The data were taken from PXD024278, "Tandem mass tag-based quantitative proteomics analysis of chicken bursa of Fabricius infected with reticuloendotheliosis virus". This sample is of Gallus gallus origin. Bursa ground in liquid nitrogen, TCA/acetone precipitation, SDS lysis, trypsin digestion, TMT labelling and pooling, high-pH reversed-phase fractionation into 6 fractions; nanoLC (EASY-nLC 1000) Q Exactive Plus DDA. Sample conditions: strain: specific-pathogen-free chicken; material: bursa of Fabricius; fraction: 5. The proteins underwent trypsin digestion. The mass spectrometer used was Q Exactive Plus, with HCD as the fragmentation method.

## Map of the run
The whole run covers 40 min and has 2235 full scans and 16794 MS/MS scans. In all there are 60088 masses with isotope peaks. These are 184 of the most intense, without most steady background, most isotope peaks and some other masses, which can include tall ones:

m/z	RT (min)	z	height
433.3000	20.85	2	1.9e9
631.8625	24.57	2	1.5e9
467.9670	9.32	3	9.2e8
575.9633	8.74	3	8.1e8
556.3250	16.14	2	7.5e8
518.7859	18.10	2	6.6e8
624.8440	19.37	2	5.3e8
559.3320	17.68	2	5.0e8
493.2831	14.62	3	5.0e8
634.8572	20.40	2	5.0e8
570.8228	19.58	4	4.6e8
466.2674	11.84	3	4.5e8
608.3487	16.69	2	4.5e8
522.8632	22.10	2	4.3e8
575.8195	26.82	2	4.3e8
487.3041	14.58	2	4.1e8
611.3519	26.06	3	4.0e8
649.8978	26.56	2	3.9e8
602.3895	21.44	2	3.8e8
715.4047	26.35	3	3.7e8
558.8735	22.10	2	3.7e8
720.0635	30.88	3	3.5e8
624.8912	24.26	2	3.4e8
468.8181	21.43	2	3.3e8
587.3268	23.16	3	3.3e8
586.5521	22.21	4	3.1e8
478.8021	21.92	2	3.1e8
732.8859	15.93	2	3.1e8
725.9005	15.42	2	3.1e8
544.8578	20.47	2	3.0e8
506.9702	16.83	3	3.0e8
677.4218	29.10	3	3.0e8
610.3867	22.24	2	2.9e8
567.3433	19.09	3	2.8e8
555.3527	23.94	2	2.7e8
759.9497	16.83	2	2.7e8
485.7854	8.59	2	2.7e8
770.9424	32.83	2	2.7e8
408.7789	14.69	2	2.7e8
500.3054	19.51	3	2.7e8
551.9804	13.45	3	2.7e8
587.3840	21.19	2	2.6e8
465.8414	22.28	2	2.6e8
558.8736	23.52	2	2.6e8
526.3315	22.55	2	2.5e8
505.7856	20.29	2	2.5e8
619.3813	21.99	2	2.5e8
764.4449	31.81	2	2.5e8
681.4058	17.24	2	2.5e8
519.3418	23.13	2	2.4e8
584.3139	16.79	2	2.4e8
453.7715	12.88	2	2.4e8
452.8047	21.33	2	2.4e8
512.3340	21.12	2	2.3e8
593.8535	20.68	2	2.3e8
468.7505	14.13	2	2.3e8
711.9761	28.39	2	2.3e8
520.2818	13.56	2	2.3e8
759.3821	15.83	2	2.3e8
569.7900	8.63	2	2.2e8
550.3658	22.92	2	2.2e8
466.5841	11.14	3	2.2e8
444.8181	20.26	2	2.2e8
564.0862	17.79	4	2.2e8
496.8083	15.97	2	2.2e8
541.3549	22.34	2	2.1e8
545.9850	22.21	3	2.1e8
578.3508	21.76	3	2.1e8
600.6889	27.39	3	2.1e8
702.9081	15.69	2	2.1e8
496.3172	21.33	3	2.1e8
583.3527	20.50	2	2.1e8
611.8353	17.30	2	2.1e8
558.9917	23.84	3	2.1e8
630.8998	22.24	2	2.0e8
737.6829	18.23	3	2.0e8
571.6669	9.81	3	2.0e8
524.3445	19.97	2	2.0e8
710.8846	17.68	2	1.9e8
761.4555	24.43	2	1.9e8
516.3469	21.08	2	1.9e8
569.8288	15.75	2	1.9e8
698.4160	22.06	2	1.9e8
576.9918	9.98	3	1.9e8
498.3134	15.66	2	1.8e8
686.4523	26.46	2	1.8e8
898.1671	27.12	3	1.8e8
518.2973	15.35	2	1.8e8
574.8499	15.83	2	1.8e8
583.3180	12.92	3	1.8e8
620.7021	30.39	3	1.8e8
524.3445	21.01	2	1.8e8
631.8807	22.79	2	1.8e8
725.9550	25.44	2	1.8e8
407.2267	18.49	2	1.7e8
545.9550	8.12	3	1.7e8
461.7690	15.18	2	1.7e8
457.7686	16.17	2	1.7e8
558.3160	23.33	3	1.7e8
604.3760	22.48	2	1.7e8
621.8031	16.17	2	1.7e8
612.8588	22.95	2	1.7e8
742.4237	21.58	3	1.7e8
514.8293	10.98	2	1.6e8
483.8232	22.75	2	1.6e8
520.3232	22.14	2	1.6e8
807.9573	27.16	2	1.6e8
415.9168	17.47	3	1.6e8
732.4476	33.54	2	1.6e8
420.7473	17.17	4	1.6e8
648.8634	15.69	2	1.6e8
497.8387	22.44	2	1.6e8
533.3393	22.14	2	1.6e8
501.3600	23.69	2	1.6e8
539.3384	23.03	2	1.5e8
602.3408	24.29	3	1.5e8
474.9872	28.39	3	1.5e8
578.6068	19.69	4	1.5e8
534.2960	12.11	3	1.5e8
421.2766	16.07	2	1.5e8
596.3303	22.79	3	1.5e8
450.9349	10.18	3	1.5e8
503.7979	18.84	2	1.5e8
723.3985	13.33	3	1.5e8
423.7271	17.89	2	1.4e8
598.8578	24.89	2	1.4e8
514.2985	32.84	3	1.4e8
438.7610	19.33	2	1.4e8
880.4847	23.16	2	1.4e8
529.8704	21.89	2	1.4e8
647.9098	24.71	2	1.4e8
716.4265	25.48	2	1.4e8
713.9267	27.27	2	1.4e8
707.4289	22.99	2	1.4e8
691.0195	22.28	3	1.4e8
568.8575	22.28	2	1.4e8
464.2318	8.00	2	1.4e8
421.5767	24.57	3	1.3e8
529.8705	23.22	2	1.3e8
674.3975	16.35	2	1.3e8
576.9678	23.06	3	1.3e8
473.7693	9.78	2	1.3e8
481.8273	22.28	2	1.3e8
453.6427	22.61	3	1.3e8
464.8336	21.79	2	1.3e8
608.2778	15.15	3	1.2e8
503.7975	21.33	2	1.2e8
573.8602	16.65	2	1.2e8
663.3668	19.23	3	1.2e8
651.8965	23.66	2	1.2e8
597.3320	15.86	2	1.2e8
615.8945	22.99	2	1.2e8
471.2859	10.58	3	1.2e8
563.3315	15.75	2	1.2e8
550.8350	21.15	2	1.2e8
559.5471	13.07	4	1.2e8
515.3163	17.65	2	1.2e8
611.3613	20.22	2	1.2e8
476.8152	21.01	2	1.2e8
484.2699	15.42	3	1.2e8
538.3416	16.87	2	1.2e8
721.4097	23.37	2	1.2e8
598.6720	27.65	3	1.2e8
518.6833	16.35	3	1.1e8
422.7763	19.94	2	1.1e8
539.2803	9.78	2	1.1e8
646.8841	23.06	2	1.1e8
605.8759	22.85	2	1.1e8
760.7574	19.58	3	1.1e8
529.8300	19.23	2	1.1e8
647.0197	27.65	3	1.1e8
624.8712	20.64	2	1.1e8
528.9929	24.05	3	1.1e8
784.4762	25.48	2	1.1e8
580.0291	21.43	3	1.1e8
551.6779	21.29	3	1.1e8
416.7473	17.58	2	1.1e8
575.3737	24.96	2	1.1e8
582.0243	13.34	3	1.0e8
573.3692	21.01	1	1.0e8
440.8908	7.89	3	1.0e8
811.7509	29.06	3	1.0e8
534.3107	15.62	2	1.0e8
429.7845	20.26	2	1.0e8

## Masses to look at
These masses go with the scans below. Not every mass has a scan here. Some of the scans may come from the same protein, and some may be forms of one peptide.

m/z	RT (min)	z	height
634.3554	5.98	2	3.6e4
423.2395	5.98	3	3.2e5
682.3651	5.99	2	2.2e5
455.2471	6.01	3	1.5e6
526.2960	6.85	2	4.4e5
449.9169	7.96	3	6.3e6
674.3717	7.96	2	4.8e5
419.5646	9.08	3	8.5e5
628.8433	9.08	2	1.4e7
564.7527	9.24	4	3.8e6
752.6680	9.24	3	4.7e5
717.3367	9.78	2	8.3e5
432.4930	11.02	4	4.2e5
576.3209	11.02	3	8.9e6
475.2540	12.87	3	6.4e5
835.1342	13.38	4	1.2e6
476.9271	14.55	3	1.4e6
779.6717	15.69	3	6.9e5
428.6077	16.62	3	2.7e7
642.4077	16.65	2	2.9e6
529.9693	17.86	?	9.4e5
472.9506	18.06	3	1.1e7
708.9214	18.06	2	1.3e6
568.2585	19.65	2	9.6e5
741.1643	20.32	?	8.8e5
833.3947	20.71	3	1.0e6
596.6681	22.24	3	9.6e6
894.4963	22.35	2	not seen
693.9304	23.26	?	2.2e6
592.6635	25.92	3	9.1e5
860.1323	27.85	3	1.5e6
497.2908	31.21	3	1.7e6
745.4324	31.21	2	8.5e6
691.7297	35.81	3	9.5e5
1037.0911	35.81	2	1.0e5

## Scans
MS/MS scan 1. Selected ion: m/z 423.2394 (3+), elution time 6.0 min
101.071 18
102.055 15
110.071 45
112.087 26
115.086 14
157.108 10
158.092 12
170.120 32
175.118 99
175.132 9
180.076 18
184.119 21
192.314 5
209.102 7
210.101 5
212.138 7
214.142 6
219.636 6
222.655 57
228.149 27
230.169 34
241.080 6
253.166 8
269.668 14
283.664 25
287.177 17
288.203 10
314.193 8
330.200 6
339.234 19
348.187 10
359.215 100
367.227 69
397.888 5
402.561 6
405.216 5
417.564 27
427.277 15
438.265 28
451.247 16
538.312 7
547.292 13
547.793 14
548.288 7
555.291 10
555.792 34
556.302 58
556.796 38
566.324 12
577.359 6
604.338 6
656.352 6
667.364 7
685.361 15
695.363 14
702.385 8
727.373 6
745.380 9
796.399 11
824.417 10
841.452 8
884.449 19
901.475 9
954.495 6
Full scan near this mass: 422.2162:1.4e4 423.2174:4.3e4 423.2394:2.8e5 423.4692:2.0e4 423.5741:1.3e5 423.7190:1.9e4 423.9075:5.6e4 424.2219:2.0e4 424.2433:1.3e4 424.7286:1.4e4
Peak labels: 101.071 is imm(Q); 102.055 is imm(E); 110.071 is imm(H); 112.087 is imm(R-NH3); 157.108 is y_1-H2O; 158.092 is y_1-NH3; 175.118 is y_1; 184.119 is b_1 2+; 214.142 is y_3-NH3 2+; 219.636 is b_2 2+; 222.655 is y_3 2+; 230.169 is cleaved tag; 283.664 is b_3 2+; 287.177 is y_4 2+; 314.193 is y_2-NH3; 339.234 is a_1; 348.187 is b_4 2+; 367.227 is b_1; 417.564 is precursor-NH3 3+; 427.277 is y_3-NH3; 438.265 is b_2; 451.247 is y_7 2+; 547.292 is b_7 2+; 547.793 is b_7 2+ isotope; 566.324 is b_3; 685.361 is y_5-NH3; 695.363 is b_4; 702.385 is y_5; 824.417 is b_5; 884.449 is y_7-NH3; 901.475 is y_7
First choice: [TMT6plex]-HAQEELRR
Estimated confidence: almost certain, 99%
Source protein: Laminin, beta 2 (laminin S) (LAMB2, A0A8V0ZKB2)

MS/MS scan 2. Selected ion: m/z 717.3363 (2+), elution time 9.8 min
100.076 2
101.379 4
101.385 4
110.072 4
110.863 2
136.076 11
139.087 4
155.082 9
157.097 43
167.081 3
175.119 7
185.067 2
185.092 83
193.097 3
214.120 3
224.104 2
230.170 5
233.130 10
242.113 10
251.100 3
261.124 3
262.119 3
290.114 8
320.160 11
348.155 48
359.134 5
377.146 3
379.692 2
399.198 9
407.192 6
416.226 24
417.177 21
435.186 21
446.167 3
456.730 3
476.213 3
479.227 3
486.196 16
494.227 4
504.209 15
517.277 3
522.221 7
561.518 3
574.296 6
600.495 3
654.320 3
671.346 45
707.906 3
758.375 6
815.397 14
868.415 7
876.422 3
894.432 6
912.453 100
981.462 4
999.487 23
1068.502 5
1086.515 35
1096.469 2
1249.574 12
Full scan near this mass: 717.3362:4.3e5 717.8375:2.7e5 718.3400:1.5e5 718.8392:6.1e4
Peak labels: none
First choice: unidentified

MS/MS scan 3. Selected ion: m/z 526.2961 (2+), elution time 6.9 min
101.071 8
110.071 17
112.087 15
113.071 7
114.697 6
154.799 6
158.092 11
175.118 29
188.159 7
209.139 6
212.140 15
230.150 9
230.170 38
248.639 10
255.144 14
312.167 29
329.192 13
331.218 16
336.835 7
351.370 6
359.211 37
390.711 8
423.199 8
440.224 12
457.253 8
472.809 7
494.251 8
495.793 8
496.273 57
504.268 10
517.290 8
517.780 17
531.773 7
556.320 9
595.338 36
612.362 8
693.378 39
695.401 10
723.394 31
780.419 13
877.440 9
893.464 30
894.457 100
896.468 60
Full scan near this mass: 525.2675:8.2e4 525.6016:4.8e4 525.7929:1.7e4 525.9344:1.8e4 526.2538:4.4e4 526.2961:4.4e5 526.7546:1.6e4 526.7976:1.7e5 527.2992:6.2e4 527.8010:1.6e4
Peak labels: 101.071 is imm(Q); 110.071 is imm(H); 112.087 is imm(R-NH3); 158.092 is y_1-NH3; 175.118 is y_1; 230.170 is cleaved tag; 255.144 is y_2-NH3; 312.167 is y_3-NH3; 329.192 is y_3; 331.218 is a_1; 359.211 is b_1; 390.711 is b_5 2+; 440.224 is y_4-NH3; 457.253 is y_4; 496.273 is b_2; 517.290 is precursor-H2O 2+; 517.780 is precursor-NH3 2+; 556.320 is y_5; 595.338 is b_3; 693.378 is y_6; 695.401 is a_4; 723.394 is b_4; 780.419 is b_5
First choice: [TMT6plex]-EHVQGPR
Estimated confidence: almost certain, 99%
Source protein: Laminin, beta 2 (laminin S) (LAMB2, A0A8V0ZKB2)

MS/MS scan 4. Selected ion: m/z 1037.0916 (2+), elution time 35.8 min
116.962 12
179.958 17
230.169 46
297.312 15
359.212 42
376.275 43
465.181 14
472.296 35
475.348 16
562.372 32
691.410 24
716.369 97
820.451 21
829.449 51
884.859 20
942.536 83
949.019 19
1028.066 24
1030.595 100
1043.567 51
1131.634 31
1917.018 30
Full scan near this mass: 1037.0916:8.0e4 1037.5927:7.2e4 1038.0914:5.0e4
Peak labels: 230.169 is cleaved tag; 359.212 is b_1; 376.275 is y_1; 472.296 is b_2; 475.348 is y_2; 562.372 is y_3; 691.410 is y_4; 716.369 is b_4; 820.451 is y_5; 829.449 is b_5; 942.536 is b_6; 1028.066 is precursor-H2O 2+; 1030.595 is y_7; 1043.567 is b_7; 1131.634 is y_8
First choice: [TMT6plex]-ELEDLLTPLEESVK[TMT6plex]
Estimated confidence: almost certain, 99%
Source protein: Nuclear pore glycoprotein p62 (NUP62, A0A8V0YP00)

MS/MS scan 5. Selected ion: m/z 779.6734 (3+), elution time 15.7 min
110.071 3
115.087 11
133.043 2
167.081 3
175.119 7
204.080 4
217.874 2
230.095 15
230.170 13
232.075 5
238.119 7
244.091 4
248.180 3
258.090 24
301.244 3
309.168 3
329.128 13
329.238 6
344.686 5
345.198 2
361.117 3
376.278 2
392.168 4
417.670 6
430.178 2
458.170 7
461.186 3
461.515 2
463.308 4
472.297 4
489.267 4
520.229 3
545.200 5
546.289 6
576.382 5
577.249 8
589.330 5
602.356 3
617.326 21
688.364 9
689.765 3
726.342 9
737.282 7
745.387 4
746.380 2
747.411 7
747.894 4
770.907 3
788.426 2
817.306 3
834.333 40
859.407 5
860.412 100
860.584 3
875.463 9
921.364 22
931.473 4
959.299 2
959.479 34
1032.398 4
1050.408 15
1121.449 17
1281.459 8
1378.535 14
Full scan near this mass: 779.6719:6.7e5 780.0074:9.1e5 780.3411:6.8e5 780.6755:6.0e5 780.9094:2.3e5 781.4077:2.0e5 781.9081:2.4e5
Peak labels: 133.043 is imm(C(cam)); 175.119 is y_1; 204.080 is internal C[Carbamidomethyl]A-CO; 230.095 is internal PC[Carbamidomethyl]-CO; 230.170 is cleaved tag; 232.075 is internal C[Carbamidomethyl]A; 244.091 is internal AGD; 258.090 is internal PC[Carbamidomethyl]; 301.244 is a_1; 329.128 is internal PC[Carbamidomethyl]A; 329.238 is b_1; 361.117 is internal C[Carbamidomethyl]AE; 392.168 is y_3; 417.670 is y_8 2+; 458.170 is internal PC[Carbamidomethyl]AE; 461.186 is y_9 2+; 489.267 is b_2; 520.229 is y_5; 545.200 is internal PC[Carbamidomethyl]AES; 546.289 is b_3; 577.249 is y_6; 589.330 is a_4; 617.326 is b_4; 688.364 is b_5; 689.765 is y_13 2+; 737.282 is y_7; 745.387 is b_6; 817.306 is y_8-NH3; 834.333 is y_8; 860.412 is b_7; 921.364 is y_9; 959.479 is b_8; 1032.398 is y_10-H2O; 1050.408 is y_10; 1121.449 is y_11; 1378.535 is y_13
First choice: [TMT6plex]-VC[Carbamidomethyl]GAAGDVPC[Carbamidomethyl]AESPC[Carbamidomethyl]GGAGC[Carbamidomethyl]R
Estimated confidence: almost certain, 99%
Source protein: Laminin, beta 2 (laminin S) (LAMB2, A0A8V0ZKB2)

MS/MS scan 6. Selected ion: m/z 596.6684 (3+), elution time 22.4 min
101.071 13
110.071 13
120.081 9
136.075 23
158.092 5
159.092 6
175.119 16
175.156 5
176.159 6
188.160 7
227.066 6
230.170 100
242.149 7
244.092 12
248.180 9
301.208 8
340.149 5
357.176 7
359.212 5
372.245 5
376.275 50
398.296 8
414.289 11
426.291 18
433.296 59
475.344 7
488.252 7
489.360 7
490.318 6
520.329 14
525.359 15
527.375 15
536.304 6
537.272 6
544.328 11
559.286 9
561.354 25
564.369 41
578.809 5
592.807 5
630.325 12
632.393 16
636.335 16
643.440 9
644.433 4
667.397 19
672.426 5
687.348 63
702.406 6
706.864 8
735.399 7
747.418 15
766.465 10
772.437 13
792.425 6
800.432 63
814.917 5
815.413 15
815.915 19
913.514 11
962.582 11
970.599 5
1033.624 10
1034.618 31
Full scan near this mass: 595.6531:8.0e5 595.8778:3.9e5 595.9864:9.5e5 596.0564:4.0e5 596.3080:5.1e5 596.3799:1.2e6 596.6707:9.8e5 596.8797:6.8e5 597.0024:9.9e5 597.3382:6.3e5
Peak labels: 101.071 is imm(Q); 230.170 is cleaved tag; 242.149 is internal AGL; 357.176 is internal LQD; 359.212 is b_1; 376.275 is y_1; 433.296 is y_2; 488.252 is b_2; 544.328 is y_3-NH3; 559.286 is b_3; 561.354 is y_3; 630.325 is b_4; 632.393 is y_4; 687.348 is b_5; 747.418 is y_5; 772.437 is a_6; 800.432 is b_6; 913.514 is b_7
First choice: [TMT6plex]-EEAAGLLQDAQGK[TMT6plex]
Estimated confidence: almost certain, 99%
Source protein: Laminin, beta 2 (laminin S) (LAMB2, A0A8V0ZKB2)

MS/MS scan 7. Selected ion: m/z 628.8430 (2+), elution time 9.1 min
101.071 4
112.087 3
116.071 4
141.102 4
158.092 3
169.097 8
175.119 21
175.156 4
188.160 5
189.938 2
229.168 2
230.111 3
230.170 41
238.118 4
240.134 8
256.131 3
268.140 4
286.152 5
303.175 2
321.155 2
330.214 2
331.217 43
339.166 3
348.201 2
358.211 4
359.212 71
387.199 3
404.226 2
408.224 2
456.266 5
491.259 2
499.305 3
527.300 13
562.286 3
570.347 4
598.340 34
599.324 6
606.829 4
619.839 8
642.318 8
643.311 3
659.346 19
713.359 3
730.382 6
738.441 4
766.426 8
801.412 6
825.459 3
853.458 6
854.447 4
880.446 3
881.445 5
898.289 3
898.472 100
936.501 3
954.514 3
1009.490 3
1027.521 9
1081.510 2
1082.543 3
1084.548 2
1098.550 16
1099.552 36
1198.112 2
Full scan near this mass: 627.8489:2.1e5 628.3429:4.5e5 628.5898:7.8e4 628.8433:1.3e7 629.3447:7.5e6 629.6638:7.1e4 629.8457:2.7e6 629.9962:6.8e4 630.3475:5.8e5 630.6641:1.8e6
Peak labels: 101.071 is imm(Q); 112.087 is imm(R-NH3); 141.102 is internal PA-CO; 158.092 is y_1-NH3; 169.097 is internal PA; 175.119 is y_1; 230.111 is internal TQ; 230.170 is cleaved tag; 238.118 is internal PAS-H2O; 240.134 is internal PAA; 256.131 is internal PAS; 286.152 is y_2-NH3; 303.175 is y_2; 331.217 is a_1; 359.212 is b_1; 387.199 is y_3-NH3; 404.226 is y_3; 408.224 is internal PAAPA; 456.266 is b_2; 491.259 is y_4; 499.305 is a_3; 527.300 is b_3; 562.286 is y_5; 570.347 is a_4; 598.340 is b_4; 619.839 is precursor-H2O 2+; 642.318 is y_6-NH3; 659.346 is y_6; 713.359 is y_7-NH3; 730.382 is y_7; 766.426 is b_6; 801.412 is y_8; 825.459 is a_7; 853.458 is b_7; 881.445 is y_9-NH3; 898.472 is y_9; 936.501 is b_8-H2O; 954.514 is b_8
First choice: [TMT6plex]-EPAAPASTQR
Estimated confidence: almost certain, 99%
Source protein: LIM and SH3 domain protein 1 (LASP1, A0A8V1AAK7)

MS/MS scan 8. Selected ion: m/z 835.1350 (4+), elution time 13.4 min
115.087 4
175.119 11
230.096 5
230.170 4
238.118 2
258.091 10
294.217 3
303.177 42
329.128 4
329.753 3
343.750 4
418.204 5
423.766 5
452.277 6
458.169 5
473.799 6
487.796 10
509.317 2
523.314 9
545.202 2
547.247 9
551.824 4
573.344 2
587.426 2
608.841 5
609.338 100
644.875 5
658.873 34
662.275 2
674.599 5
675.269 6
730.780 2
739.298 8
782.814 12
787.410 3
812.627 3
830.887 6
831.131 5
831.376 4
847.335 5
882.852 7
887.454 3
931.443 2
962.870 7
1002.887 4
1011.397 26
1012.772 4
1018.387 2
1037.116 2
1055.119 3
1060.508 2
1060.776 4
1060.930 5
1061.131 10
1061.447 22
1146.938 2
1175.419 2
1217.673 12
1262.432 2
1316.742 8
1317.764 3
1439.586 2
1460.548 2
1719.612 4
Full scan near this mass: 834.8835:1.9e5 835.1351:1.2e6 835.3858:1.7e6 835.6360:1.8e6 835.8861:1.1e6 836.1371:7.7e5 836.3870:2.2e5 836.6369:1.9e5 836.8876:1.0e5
Peak labels: 175.119 is y_1; 230.096 is internal PC[Carbamidomethyl]-CO; 230.170 is cleaved tag; 258.091 is internal PC[Carbamidomethyl]; 294.217 is b_1 2+; 303.177 is y_3; 329.128 is internal PC[Carbamidomethyl]A; 343.750 is b_2 2+; 418.204 is y_4; 423.766 is b_3 2+; 452.277 is b_4 2+; 458.169 is internal PC[Carbamidomethyl]AE; 487.796 is b_5 2+; 523.314 is b_6 2+; 545.202 is internal PC[Carbamidomethyl]AES; 547.247 is y_5; 551.824 is b_7 2+; 587.426 is b_1; 609.338 is b_8 2+; 658.873 is b_9 2+; 662.275 is y_6; 674.599 is y_19 3+; 730.780 is y_14-NH3 2+; 739.298 is y_14 2+; 782.814 is y_15 2+; 787.410 is b_11 2+; 847.335 is y_16 2+; 882.852 is y_17 2+; 887.454 is b_13 2+; 962.870 is y_18 2+; 1002.887 is y_19-NH3 2+; 1011.397 is y_19 2+; 1060.930 is y_20 2+; 1217.673 is b_8; 1316.742 is b_9
First choice: [TMT6plex]-K[TMT6plex]VC[Carbamidomethyl]GAAGDVPC[Carbamidomethyl]AESPC[Carbamidomethyl]GGAGC[Carbamidomethyl]RDEDGAR
Estimated confidence: almost certain, 99%
Source protein: Laminin, beta 2 (laminin S) (LAMB2, A0A8V0ZKB2)

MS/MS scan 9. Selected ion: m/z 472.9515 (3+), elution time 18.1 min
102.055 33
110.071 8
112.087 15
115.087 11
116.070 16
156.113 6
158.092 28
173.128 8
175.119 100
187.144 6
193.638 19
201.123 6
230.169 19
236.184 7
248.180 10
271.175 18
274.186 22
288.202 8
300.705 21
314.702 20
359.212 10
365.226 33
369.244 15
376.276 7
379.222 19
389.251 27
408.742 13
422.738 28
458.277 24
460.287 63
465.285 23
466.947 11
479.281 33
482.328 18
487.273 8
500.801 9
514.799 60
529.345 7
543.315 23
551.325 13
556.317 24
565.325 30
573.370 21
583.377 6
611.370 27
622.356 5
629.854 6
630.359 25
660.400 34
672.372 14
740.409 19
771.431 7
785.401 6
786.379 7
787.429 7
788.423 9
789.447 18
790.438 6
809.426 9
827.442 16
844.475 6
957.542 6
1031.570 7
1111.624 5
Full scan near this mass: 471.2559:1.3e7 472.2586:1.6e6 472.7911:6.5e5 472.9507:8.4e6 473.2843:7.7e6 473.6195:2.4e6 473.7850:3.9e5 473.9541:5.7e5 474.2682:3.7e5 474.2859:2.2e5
Peak labels: 102.055 is imm(E); 112.087 is imm(R-NH3); 158.092 is y_1-NH3; 173.128 is internal SL-CO; 175.119 is y_1; 193.638 is b_1 2+; 201.123 is internal SL; 230.169 is cleaved tag; 271.175 is y_2-NH3; 288.202 is y_2; 314.702 is b_3 2+; 379.222 is b_4 2+; 389.251 is y_3; 422.738 is b_5 2+; 460.287 is y_4; 466.947 is precursor-H2O 3+; 479.281 is b_6 2+; 482.328 is b_2-NH3; 514.799 is b_7 2+; 556.317 is b_8-H2O 2+; 565.325 is b_8 2+; 573.370 is y_5; 611.370 is b_3-NH3; 660.400 is y_6; 740.409 is b_4-NH3; 771.431 is y_7-H2O; 789.447 is y_7; 827.442 is b_5-NH3; 844.475 is b_5; 957.542 is b_6; 1031.570 is y_9; 1111.624 is b_8-H2O
First choice: [TMT6plex]-RLEESLATIR
Estimated confidence: almost certain, 99%
Source protein: Laminin, beta 2 (laminin S) (LAMB2, A0A8V0ZKB2)

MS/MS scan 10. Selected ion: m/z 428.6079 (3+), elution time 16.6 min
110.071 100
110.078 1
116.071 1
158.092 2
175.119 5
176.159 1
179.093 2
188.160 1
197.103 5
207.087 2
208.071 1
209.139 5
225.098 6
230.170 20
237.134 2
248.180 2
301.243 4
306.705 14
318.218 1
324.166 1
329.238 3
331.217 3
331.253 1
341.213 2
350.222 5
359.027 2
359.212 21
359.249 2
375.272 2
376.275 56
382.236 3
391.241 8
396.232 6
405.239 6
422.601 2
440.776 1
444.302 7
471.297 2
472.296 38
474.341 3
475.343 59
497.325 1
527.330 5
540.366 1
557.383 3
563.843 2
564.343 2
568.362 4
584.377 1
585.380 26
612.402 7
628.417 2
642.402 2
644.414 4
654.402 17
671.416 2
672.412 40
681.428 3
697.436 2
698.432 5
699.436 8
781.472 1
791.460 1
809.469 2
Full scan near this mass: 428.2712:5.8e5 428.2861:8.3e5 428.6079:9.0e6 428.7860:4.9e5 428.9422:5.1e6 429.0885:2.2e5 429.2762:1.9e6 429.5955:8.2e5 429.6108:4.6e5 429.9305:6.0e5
Peak labels: 110.071 is imm(H); 197.103 is internal SH-CO; 207.087 is internal SH-H2O; 209.139 is internal HV-CO; 225.098 is internal SH; 230.170 is cleaved tag; 237.134 is internal HV; 306.705 is y_3 2+; 324.166 is internal SHV; 331.217 is a_1; 341.213 is y_4-H2O 2+; 350.222 is y_4 2+; 359.212 is b_1; 359.249 is y_1-NH3; 376.275 is y_1; 396.232 is b_5-H2O 2+; 405.239 is b_5 2+; 422.601 is precursor-H2O 3+; 444.302 is a_2; 472.296 is b_2; 475.343 is y_2; 557.383 is a_3; 585.380 is b_3; 612.402 is y_3; 644.414 is a_4; 654.402 is b_4-H2O; 672.412 is b_4; 681.428 is y_4-H2O; 699.436 is y_4; 781.472 is a_5; 791.460 is b_5-H2O; 809.469 is b_5
First choice: [TMT6plex]-ELISHVK[TMT6plex]
Estimated confidence: almost certain, 99%
Source protein: Laminin, beta 2 (laminin S) (LAMB2, A0A8V0ZKB2)

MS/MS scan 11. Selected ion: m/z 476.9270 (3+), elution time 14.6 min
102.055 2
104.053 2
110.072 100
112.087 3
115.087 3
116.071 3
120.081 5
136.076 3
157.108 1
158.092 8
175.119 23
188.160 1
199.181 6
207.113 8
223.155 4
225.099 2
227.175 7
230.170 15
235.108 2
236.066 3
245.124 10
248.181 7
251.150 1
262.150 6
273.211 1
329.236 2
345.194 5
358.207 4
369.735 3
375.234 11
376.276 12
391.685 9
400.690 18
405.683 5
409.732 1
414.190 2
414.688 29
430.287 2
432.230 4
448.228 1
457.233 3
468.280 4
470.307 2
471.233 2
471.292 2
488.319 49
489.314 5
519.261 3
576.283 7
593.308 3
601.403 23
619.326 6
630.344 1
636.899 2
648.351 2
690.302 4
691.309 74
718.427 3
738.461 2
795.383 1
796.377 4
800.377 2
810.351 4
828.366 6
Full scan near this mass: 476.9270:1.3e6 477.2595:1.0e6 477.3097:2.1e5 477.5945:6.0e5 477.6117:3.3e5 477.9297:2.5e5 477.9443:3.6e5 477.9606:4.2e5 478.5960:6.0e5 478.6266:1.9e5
Peak labels: 110.072 is imm(H); 112.087 is imm(R-NH3); 157.108 is y_1-H2O; 158.092 is y_1-NH3; 175.119 is y_1; 199.181 is internal IL-CO; 223.155 is internal HI-CO; 227.175 is internal IL; 230.170 is cleaved tag; 245.124 is y_2-NH3; 251.150 is internal HI; 262.150 is y_2; 345.194 is b_1; 358.207 is y_3-NH3; 369.735 is y_6 2+; 375.234 is y_3; 405.683 is b_6-H2O 2+; 414.688 is b_6 2+; 432.230 is b_2; 470.307 is y_4-H2O; 471.233 is b_7 2+; 471.292 is y_4-NH3; 488.319 is y_4; 519.261 is b_3; 576.283 is b_4; 601.403 is y_5; 691.309 is b_5; 738.461 is y_6; 800.377 is a_6; 810.351 is b_6-H2O; 828.366 is b_6
First choice: [TMT6plex]-DSSGDHILLSR
Estimated confidence: almost certain, 99%
Source protein: V-set and immunoglobulin domain containing 4 (A0A8V0YZH6)

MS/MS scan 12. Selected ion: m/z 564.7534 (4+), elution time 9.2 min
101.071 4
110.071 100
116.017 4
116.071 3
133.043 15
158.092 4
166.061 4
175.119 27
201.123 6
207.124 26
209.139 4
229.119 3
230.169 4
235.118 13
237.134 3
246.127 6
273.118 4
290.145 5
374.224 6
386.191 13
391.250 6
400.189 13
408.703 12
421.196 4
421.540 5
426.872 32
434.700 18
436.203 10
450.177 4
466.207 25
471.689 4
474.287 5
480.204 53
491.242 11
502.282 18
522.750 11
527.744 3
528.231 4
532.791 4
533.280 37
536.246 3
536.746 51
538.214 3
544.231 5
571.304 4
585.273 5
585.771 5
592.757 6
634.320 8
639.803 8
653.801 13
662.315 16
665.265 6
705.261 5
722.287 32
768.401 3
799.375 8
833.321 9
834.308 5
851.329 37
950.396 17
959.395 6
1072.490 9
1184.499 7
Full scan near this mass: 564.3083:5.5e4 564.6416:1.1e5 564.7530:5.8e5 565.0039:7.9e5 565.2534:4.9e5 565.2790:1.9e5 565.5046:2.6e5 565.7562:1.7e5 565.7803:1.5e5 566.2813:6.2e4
Peak labels: 101.071 is imm(Q); 110.071 is imm(H); 133.043 is imm(C(cam)); 158.092 is y_1-NH3; 175.119 is y_1; 201.123 is internal VE-CO; 207.124 is internal PH-CO; 209.139 is internal HV-CO; 229.119 is internal VE; 230.169 is cleaved tag; 235.118 is internal PH; 237.134 is internal HV; 273.118 is y_2-NH3; 290.145 is y_2; 374.224 is b_2; 400.189 is b_5 2+; 436.203 is b_9 3+; 450.177 is y_3; 471.689 is b_6-NH3 2+; 474.287 is a_3; 480.204 is b_6 2+; 502.282 is b_3; 527.744 is b_7-H2O 2+; 528.231 is b_7-NH3 2+; 536.746 is b_7 2+; 544.231 is y_9 2+; 585.273 is b_8 2+; 585.771 is b_8 2+ isotope; 592.757 is y_10 2+; 634.320 is a_4; 653.801 is b_9 2+; 662.315 is b_4; 665.265 is y_5; 705.261 is y_6-NH3; 722.287 is y_6; 799.375 is b_5; 833.321 is y_7-H2O; 834.308 is y_7-NH3; 851.329 is y_7; 950.396 is y_8; 959.395 is b_6; 1072.490 is b_7; 1184.499 is y_10
First choice: [TMT6plex]-SGQC[Carbamidomethyl]HC[Carbamidomethyl]LPHVEGQSC[Carbamidomethyl]DR
Estimated confidence: almost certain, 99%
Source protein: Laminin, beta 2 (laminin S) (LAMB2, A0A8V0ZKB2)

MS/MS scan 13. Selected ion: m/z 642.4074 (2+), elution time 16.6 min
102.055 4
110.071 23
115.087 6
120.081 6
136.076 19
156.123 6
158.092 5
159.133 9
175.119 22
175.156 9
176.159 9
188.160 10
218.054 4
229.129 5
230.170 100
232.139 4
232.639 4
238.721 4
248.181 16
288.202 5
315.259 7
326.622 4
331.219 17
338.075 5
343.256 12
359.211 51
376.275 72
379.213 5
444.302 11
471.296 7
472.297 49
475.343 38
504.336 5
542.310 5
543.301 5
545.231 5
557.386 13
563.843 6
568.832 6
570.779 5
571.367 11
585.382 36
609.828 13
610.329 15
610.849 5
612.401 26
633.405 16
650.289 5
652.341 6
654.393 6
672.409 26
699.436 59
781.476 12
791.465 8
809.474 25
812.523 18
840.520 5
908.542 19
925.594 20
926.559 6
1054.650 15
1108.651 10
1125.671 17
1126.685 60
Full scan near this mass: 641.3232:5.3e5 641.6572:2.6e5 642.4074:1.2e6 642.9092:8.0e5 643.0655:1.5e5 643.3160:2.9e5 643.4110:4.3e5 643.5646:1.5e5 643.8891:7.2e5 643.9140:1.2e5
Same neutral mass as scan 10, in a different charge state and at about the same time. Shared peaks include scan 10's b_2, b_3, b_4, b_5, y_1, y_2, y_3 and y_4.
Peak labels: 102.055 is imm(E); 110.071 is imm(H); 230.170 is cleaved tag; 331.219 is a_1; 359.211 is b_1; 376.275 is y_1; 444.302 is a_2; 472.297 is b_2; 475.343 is y_2; 557.386 is a_3; 585.382 is b_3; 612.401 is y_3; 633.405 is precursor-H2O 2+; 654.393 is b_4-H2O; 672.409 is b_4; 699.436 is y_4; 781.476 is a_5; 791.465 is b_5-H2O; 809.474 is b_5; 812.523 is y_5; 908.542 is b_6; 925.594 is y_6
First choice: [TMT6plex]-ELISHVK[TMT6plex]
Estimated confidence: almost certain, 99%
Source protein: Laminin, beta 2 (laminin S) (LAMB2, A0A8V0ZKB2)

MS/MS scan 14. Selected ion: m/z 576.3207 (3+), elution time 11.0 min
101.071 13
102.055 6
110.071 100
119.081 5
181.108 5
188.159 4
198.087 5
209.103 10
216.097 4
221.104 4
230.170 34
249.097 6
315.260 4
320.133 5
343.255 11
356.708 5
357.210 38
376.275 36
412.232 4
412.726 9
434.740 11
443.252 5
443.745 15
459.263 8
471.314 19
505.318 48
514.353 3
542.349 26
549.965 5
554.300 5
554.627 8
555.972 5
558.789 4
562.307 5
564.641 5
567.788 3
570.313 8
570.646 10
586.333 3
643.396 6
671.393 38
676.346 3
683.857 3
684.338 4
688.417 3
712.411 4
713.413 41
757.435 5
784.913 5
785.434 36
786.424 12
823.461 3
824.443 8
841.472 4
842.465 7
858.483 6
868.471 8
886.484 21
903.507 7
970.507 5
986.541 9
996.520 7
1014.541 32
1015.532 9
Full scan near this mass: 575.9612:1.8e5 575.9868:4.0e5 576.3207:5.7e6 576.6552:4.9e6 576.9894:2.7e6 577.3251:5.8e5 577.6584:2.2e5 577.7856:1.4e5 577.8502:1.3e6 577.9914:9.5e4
Peak labels: 101.071 is imm(Q); 102.055 is imm(E); 110.071 is imm(H); 181.108 is internal HA-CO; 198.087 is internal NT-H2O; 209.103 is internal HA; 216.097 is internal NT; 230.170 is cleaved tag; 315.260 is a_1; 343.255 is b_1; 357.210 is y_4 2+; 376.275 is y_1; 412.232 is y_5-H2O 2+; 412.726 is y_5-NH3 2+; 471.314 is b_2; 505.318 is y_2; 514.353 is a_3; 542.349 is b_3; 567.788 is b_8-NH3 2+; 570.313 is precursor-H2O 3+; 570.646 is precursor-NH3 3+; 643.396 is a_4; 671.393 is b_4; 676.346 is b_10 2+; 684.338 is y_10-NH3 2+; 713.413 is y_4; 757.435 is a_5; 785.434 is b_5; 823.461 is y_5-H2O; 824.443 is y_5-NH3; 841.472 is y_5; 858.483 is a_6; 868.471 is b_6-H2O; 886.484 is b_6; 986.541 is a_7; 1014.541 is b_7
First choice: [TMT6plex]-LQAENTQHAEK[TMT6plex]
Estimated confidence: almost certain, 99%
Source protein: Deoxynucleotidyltransferase terminal interacting protein 2 (DNTTIP2, A0A8V0ZY18)

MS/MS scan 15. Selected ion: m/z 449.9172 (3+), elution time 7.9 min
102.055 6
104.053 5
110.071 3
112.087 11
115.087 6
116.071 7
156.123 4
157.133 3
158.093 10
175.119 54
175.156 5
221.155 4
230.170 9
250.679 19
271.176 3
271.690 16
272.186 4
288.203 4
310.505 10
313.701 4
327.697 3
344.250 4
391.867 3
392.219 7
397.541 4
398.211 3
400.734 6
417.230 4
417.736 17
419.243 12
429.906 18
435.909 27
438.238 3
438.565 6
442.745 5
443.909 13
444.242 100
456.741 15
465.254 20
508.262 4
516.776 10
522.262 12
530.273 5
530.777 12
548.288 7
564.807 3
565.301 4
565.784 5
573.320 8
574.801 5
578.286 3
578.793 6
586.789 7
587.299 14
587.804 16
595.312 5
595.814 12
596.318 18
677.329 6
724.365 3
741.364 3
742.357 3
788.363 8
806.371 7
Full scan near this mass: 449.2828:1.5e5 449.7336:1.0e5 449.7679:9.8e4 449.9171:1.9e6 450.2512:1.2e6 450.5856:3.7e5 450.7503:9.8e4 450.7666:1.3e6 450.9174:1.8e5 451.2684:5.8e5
Peak labels: 102.055 is imm(E); 104.053 is imm(M); 112.087 is imm(R-NH3); 158.093 is y_1-NH3; 175.119 is y_1; 230.170 is cleaved tag; 271.176 is y_2-NH3; 271.690 is b_2 2+; 288.203 is y_2; 327.697 is b_3-NH3 2+; 392.219 is b_4-NH3 2+; 400.734 is b_4 2+; 419.243 is y_3; 443.909 is precursor-H2O 3+; 444.242 is precursor-NH3 3+; 456.741 is b_5-NH3 2+; 465.254 is b_5 2+; 522.262 is b_6-NH3 2+; 530.273 is y_4-H2O; 530.777 is b_6 2+; 548.288 is y_4; 677.329 is y_5; 788.363 is y_6-H2O; 806.371 is y_6
First choice: [TMT6plex]-RREEEMLR
Estimated confidence: almost certain, 99%
Source protein: Paraspeckle component 1 (PSPC1, Q5ZK88)

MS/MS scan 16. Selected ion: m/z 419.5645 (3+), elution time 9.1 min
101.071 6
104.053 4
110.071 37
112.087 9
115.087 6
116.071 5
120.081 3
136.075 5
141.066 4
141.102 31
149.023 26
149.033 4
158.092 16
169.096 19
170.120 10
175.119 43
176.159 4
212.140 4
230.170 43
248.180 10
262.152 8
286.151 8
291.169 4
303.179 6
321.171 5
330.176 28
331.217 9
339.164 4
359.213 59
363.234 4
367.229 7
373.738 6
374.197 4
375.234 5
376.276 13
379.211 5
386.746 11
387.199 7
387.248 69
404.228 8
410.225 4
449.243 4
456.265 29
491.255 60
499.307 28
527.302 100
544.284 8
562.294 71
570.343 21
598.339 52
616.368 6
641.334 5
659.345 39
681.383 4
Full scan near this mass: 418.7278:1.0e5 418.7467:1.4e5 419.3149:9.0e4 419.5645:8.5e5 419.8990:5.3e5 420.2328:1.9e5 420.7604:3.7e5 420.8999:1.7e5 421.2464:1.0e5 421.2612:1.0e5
The same neutral mass as scan 7, at another charge and at about the same time. Recurring here: that scan's b_3, b_4, y_1, y_2, y_3, y_4, y_5 and y_6.
Peak labels: 101.071 is imm(Q); 112.087 is imm(R-NH3); 141.102 is internal PA-CO; 158.092 is y_1-NH3; 169.096 is internal PA; 175.119 is y_1; 230.170 is cleaved tag; 286.151 is y_2-NH3; 303.179 is y_2; 321.171 is y_6-H2O 2+; 330.176 is y_6 2+; 331.217 is a_1; 359.213 is b_1; 387.199 is y_3-NH3; 404.228 is y_3; 456.265 is b_2; 491.255 is y_4; 499.307 is a_3; 527.302 is b_3; 544.284 is y_5-H2O; 562.294 is y_5; 570.343 is a_4; 598.339 is b_4; 641.334 is y_6-H2O; 659.345 is y_6
First choice: [TMT6plex]-EPAAPASTQR
Estimated confidence: almost certain, 99%
Source protein: LIM and SH3 domain protein 1 (LASP1, A0A8V1AAK7)

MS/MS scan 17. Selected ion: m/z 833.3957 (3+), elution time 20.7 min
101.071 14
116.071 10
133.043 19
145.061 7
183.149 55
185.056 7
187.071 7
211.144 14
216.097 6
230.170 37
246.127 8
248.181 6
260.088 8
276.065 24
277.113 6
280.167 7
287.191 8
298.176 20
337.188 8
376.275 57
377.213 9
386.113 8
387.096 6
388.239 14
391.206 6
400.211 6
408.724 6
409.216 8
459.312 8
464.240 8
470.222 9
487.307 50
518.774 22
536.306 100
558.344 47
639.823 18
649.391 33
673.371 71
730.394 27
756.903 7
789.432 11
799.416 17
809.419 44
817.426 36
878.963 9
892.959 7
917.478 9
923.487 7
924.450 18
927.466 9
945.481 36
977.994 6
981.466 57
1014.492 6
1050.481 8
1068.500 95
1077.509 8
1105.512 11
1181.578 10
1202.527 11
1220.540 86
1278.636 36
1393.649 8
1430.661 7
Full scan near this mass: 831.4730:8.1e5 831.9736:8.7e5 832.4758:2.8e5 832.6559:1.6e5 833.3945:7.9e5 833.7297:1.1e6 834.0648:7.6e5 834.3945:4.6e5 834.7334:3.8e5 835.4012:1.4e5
Peak labels: 101.071 is imm(Q); 133.043 is imm(C(cam)); 145.061 is internal GS; 183.149 is internal PI-CO; 187.071 is internal AD; 211.144 is internal PI; 216.097 is internal SQ; 230.170 is cleaved tag; 260.088 is internal DGS; 276.065 is internal C[Carbamidomethyl]D; 280.167 is internal PIS-H2O; 287.191 is b_1; 298.176 is internal PIS; 376.275 is y_1; 388.239 is b_2; 459.312 is a_3; 470.222 is internal PISGD; 487.307 is b_3; 536.306 is y_2; 558.344 is b_4; 639.823 is y_9 2+; 649.391 is y_3; 673.371 is b_5; 730.394 is b_6; 789.432 is a_7; 799.416 is b_7-H2O; 809.419 is y_4; 817.426 is b_7; 924.450 is y_5; 927.466 is b_8-H2O; 945.481 is b_8; 981.466 is y_6; 1050.481 is y_7-H2O; 1068.500 is y_7; 1105.512 is b_9; 1181.578 is y_8; 1202.527 is b_10-H2O; 1220.540 is b_10; 1278.636 is y_9
First choice: [TMT6plex]-GTVADGSQC[Carbamidomethyl]DPISGDC[Carbamidomethyl]LC[Carbamidomethyl]K[TMT6plex]
Estimated confidence: almost certain, 99%
Source protein: Laminin, beta 2 (laminin S) (LAMB2, A0A8V0ZKB2)

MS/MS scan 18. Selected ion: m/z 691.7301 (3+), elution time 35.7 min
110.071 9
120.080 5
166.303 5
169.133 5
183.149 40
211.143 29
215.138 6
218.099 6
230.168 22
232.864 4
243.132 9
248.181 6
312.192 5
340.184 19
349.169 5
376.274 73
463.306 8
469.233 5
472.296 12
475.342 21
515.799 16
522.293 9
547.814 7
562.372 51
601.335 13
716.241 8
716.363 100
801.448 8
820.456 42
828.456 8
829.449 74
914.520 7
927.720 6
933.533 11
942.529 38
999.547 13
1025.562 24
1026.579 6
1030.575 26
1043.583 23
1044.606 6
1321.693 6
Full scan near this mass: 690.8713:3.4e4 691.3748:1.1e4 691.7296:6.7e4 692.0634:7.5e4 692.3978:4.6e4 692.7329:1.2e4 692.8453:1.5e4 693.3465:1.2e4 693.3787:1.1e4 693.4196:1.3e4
The same neutral mass as scan 4, in a different charge state and at about the same time. The peaks in common include scan 4's b_4, b_5, b_6, b_7, y_1, y_2, y_3 and y_5.
Peak labels: 183.149 is internal PL-CO; 211.143 is internal PL; 215.138 is internal LT; 230.168 is cleaved tag; 243.132 is internal LE; 312.192 is internal LTP; 340.184 is internal PLE; 376.274 is y_1; 472.296 is b_2; 475.342 is y_2; 515.799 is y_7 2+; 562.372 is y_3; 601.335 is b_3; 716.363 is b_4; 801.448 is y_12 2+; 820.456 is y_5; 829.449 is b_5; 933.533 is y_6; 942.529 is b_6; 1025.562 is b_7-H2O; 1043.583 is b_7
First choice: [TMT6plex]-ELEDLLTPLEESVK[TMT6plex]
Estimated confidence: almost certain, 99%
Source protein: Nuclear pore glycoprotein p62 (NUP62, A0A8V0YP00)

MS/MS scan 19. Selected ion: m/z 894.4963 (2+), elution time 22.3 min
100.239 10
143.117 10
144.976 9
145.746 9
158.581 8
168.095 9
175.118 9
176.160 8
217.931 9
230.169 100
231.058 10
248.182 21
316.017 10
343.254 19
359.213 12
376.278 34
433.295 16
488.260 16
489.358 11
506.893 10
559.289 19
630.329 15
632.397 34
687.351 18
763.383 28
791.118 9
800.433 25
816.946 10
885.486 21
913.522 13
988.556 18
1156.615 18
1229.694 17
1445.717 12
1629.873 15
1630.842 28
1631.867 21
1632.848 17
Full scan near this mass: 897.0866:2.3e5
The same neutral mass as scan 6, in a different charge state and at about the same time. Recurring here: scan 6's b_3, b_4, b_5, b_6, b_7, y_1, y_2 and y_4.
Peak labels: 230.169 is cleaved tag; 359.213 is b_1; 376.278 is y_1; 433.295 is y_2; 488.260 is b_2; 559.289 is b_3; 630.329 is b_4; 632.397 is y_4; 687.351 is b_5; 800.433 is b_6; 885.486 is precursor-H2O 2+; 913.522 is b_7; 988.556 is y_7; 1156.615 is b_9; 1229.694 is y_10
First choice: [TMT6plex]-EEAAGLLQDAQGK[TMT6plex]
Estimated confidence: almost certain, 99%
Source protein: Laminin, beta 2 (laminin S) (LAMB2, A0A8V0ZKB2)

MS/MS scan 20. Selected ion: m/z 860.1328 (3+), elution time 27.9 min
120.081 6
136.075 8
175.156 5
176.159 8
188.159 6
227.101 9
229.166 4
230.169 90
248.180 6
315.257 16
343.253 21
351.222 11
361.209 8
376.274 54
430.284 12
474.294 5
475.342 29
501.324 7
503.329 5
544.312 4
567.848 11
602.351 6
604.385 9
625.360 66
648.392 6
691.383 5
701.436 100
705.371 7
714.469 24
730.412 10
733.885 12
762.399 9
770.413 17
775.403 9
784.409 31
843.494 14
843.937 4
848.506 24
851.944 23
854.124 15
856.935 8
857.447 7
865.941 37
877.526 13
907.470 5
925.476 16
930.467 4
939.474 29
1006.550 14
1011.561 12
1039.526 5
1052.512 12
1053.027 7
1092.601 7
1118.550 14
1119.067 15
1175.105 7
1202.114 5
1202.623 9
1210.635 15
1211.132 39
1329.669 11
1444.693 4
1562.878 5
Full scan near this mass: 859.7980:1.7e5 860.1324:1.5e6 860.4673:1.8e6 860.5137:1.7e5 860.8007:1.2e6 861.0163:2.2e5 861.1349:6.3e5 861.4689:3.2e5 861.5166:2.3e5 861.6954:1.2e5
Peak labels: 120.081 is imm(F); 136.075 is imm(Y); 227.101 is internal PE; 230.169 is cleaved tag; 315.257 is a_1; 343.253 is b_1; 351.222 is y_4 2+; 376.274 is y_1; 430.284 is b_2; 475.342 is y_2; 501.324 is b_3; 503.329 is b_5 2+; 567.848 is b_6 2+; 604.385 is y_3; 625.360 is b_7 2+; 648.392 is b_4; 701.436 is y_4; 705.371 is b_8 2+; 733.885 is b_9 2+; 775.403 is b_10-H2O 2+; 784.409 is b_10 2+; 848.506 is y_5; 854.124 is precursor-H2O 3+; 856.935 is b_11-H2O 2+; 865.941 is b_11 2+; 930.467 is b_12-H2O 2+; 939.474 is b_12 2+; 1011.561 is y_6; 1039.526 is y_13 2+; 1052.512 is b_14 2+; 1329.669 is y_9; 1444.693 is y_10
First choice: [TMT6plex]-ISAFK[TMT6plex]EDC[Carbamidomethyl]GTYFPEVK[TMT6plex]
Estimated confidence: almost certain, 99%
Source protein: 5'-nucleotidase domain-containing protein 1 (NT5DC1, E1C3Z6)

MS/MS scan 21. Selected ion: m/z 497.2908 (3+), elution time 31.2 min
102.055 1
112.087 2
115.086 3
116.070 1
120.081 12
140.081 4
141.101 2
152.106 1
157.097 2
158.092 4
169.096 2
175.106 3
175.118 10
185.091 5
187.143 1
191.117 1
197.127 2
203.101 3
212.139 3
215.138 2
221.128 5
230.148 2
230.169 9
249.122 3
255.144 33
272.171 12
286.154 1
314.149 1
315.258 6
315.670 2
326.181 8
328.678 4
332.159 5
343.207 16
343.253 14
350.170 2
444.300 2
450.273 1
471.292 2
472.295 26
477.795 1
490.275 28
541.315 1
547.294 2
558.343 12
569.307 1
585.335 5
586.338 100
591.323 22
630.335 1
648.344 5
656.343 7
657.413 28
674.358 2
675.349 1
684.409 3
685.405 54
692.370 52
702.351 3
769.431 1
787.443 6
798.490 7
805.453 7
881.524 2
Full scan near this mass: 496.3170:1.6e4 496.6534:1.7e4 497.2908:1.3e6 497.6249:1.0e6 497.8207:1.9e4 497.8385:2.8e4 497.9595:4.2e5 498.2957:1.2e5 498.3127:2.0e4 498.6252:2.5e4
Peak labels: 102.055 is imm(E); 112.087 is imm(R-NH3); 120.081 is imm(F); 141.101 is internal AP-CO; 158.092 is y_1-NH3; 169.096 is internal AP; 175.106 is internal TT-CO; 175.118 is y_1; 185.091 is internal TT-H2O; 187.143 is internal LT-CO; 197.127 is internal LT-H2O; 203.101 is internal TT; 215.138 is internal LT; 221.128 is internal TF-CO; 230.169 is cleaved tag; 249.122 is internal TF; 255.144 is y_2-NH3; 272.171 is y_2; 315.258 is a_1; 326.181 is y_3-NH3; 332.159 is internal TTF-H2O; 343.207 is y_3; 343.253 is b_1; 350.170 is internal TTF; 444.300 is a_2; 472.295 is b_2; 490.275 is y_4; 558.343 is a_3; 569.307 is b_3-NH3; 586.338 is b_3; 591.323 is y_5; 657.413 is a_4; 674.358 is y_6-H2O; 675.349 is y_6-NH3; 685.405 is b_4; 692.370 is y_6; 787.443 is y_7-H2O; 798.490 is b_5; 805.453 is y_7; 881.524 is b_6-H2O
First choice: [TMT6plex]-IENVLTTFAPR
Estimated confidence: almost certain, 99%
Source protein: Laminin, beta 2 (laminin S) (LAMB2, A0A8V0ZKB2)

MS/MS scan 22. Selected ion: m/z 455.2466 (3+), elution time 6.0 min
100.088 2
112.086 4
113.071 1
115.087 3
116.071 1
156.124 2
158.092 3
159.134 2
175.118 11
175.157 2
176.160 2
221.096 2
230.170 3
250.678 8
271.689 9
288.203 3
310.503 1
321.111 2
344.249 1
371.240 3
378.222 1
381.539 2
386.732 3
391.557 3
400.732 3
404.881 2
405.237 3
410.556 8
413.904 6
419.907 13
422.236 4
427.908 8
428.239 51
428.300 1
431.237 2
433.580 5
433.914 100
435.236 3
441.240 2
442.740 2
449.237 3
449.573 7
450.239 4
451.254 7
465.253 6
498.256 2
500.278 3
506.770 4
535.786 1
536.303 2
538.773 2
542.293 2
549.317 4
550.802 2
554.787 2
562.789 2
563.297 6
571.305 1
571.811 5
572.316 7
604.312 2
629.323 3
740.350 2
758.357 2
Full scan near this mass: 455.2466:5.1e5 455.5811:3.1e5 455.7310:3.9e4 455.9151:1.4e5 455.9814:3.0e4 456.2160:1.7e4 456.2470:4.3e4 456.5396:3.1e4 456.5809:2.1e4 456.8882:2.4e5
Compared with scan 15, this peptide measures about 15.99 Da heavier. The peaks in common include scan 15's b_2 2+, b_4 2+, b_5 2+, y_1 and y_2. Moved by the same mass, divided by the ion's charge: that scan's b_6 2+ to 538.773, y_3 to 435.236.
Peak labels: 112.086 is imm(R-NH3); 158.092 is y_1-NH3; 175.118 is y_1; 230.170 is cleaved tag; 271.689 is b_2 2+; 288.203 is y_2; 371.240 is y_3-CH4SO; 400.732 is b_4 2+; 433.914 is precursor-CH4SO 3+; 435.236 is y_3; 449.573 is precursor-NH3 3+; 465.253 is b_5 2+; 500.278 is y_4-CH4SO; 538.773 is b_6 2+; 629.323 is y_5-CH4SO
First choice: [TMT6plex]-RREEEM[Oxidation]LR
Estimated confidence: highly likely, 90%
Source protein: Paraspeckle component 1 (PSPC1, Q5ZK88)

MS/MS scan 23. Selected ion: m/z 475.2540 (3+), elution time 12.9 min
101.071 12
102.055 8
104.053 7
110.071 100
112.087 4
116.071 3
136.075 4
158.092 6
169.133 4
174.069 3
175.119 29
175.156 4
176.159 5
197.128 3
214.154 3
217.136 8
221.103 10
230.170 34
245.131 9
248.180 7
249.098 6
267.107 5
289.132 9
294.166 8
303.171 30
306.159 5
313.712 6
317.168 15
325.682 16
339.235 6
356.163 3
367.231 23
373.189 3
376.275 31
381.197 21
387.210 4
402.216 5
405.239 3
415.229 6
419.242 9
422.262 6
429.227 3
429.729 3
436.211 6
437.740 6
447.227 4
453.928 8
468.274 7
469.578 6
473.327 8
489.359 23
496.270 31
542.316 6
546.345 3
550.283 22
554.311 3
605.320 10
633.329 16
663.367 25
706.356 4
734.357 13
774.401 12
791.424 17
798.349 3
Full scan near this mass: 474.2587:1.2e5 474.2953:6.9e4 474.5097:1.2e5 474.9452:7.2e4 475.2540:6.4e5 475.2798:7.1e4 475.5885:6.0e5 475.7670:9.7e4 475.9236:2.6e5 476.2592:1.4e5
Peak labels: 101.071 is imm(Q); 102.055 is imm(E); 104.053 is imm(M); 110.071 is imm(H); 112.087 is imm(R-NH3); 158.092 is y_1-NH3; 175.119 is y_1; 217.136 is internal LM-CO; 230.170 is cleaved tag; 245.131 is internal LM; 249.098 is internal EH-H2O; 267.107 is internal EH; 289.132 is y_2-NH3; 306.159 is y_2; 317.168 is b_3 2+; 339.235 is a_1; 367.231 is b_1; 373.189 is internal QLM; 381.197 is b_4 2+; 402.216 is y_3-NH3; 419.242 is y_3; 429.227 is b_5-NH3 2+; 437.740 is b_5 2+; 468.274 is a_2; 469.578 is precursor-NH3 3+; 496.270 is b_2; 550.283 is y_4; 633.329 is b_3; 663.367 is y_5; 774.401 is y_6-NH3; 791.424 is y_6
First choice: [TMT6plex]-HEHQLMLMR
Estimated confidence: almost certain, 99%
Source protein: Paraspeckle component 1 (PSPC1, Q5ZK88)

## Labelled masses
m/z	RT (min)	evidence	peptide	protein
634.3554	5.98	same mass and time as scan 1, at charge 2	[TMT6plex]-HAQEELRR	LAMB2
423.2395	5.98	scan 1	[TMT6plex]-HAQEELRR	LAMB2
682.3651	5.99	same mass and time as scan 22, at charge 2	[TMT6plex]-RREEEM[Oxidation]LR	PSPC1
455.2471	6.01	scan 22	[TMT6plex]-RREEEM[Oxidation]LR	PSPC1
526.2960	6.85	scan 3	[TMT6plex]-EHVQGPR	LAMB2
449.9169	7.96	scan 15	[TMT6plex]-RREEEMLR	PSPC1
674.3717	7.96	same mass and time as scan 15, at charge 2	[TMT6plex]-RREEEMLR	PSPC1
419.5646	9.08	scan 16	[TMT6plex]-EPAAPASTQR	LASP1
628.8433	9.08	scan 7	[TMT6plex]-EPAAPASTQR	LASP1
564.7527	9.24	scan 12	[TMT6plex]-SGQC[Carbamidomethyl]HC[Carbamidomethyl]LPHVEGQSC[Carbamidomethyl]DR	LAMB2
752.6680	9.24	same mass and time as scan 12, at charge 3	[TMT6plex]-SGQC[Carbamidomethyl]HC[Carbamidomethyl]LPHVEGQSC[Carbamidomethyl]DR	LAMB2
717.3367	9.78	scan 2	unlabelled	-
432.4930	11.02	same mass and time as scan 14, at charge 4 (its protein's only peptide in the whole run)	[TMT6plex]-LQAENTQHAEK[TMT6plex]	DNTTIP2 (rests on one peptide)
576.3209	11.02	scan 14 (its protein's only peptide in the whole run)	[TMT6plex]-LQAENTQHAEK[TMT6plex]	DNTTIP2 (rests on one peptide)
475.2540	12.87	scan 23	[TMT6plex]-HEHQLMLMR	PSPC1
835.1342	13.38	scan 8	[TMT6plex]-K[TMT6plex]VC[Carbamidomethyl]GAAGDVPC[Carbamidomethyl]AESPC[Carbamidomethyl]GGAGC[Carbamidomethyl]RDEDGAR	LAMB2
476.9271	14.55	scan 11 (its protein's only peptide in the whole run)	[TMT6plex]-DSSGDHILLSR	V-set and immunoglobulin domain containing 4 (A0A8V0YZH6) (rests on one peptide)
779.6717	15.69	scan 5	[TMT6plex]-VC[Carbamidomethyl]GAAGDVPC[Carbamidomethyl]AESPC[Carbamidomethyl]GGAGC[Carbamidomethyl]R	LAMB2
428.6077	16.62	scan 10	[TMT6plex]-ELISHVK[TMT6plex]	LAMB2
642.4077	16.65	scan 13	[TMT6plex]-ELISHVK[TMT6plex]	LAMB2
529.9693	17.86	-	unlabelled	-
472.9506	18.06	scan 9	[TMT6plex]-RLEESLATIR	LAMB2
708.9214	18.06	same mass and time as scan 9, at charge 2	[TMT6plex]-RLEESLATIR	LAMB2
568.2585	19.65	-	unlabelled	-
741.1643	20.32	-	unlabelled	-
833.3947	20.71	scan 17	[TMT6plex]-GTVADGSQC[Carbamidomethyl]DPISGDC[Carbamidomethyl]LC[Carbamidomethyl]K[TMT6plex]	LAMB2
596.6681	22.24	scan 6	[TMT6plex]-EEAAGLLQDAQGK[TMT6plex]	LAMB2
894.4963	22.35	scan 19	[TMT6plex]-EEAAGLLQDAQGK[TMT6plex]	LAMB2
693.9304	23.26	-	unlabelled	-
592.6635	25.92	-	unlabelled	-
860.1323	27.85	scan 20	[TMT6plex]-ISAFK[TMT6plex]EDC[Carbamidomethyl]GTYFPEVK[TMT6plex]	NT5DC1
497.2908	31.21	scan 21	[TMT6plex]-IENVLTTFAPR	LAMB2
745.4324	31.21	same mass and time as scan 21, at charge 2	[TMT6plex]-IENVLTTFAPR	LAMB2
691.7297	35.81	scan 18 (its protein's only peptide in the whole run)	[TMT6plex]-ELEDLLTPLEESVK[TMT6plex]	NUP62 (rests on one peptide)
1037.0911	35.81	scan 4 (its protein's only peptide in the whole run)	[TMT6plex]-ELEDLLTPLEESVK[TMT6plex]	NUP62 (rests on one peptide)

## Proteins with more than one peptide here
- Scans 1, 3, 5, 6, 8, 9, 10, 12, 13, 17, 19 and 21: 10 peptides of Laminin, beta 2 (laminin S) (LAMB2, A0A8V0ZKB2). These scans cover residues 108-118, 442-448, 476-494, 1056-1072, 1227-1236, 1402-1429, 1452-1459, 1508-1514 and 1730-1742 of its 1792 residues.
- Scans 15, 22 and 23: 2 peptides of Paraspeckle component 1 (PSPC1, Q5ZK88). These scans cover residues 312-320 and 357-364 of its 523 residues.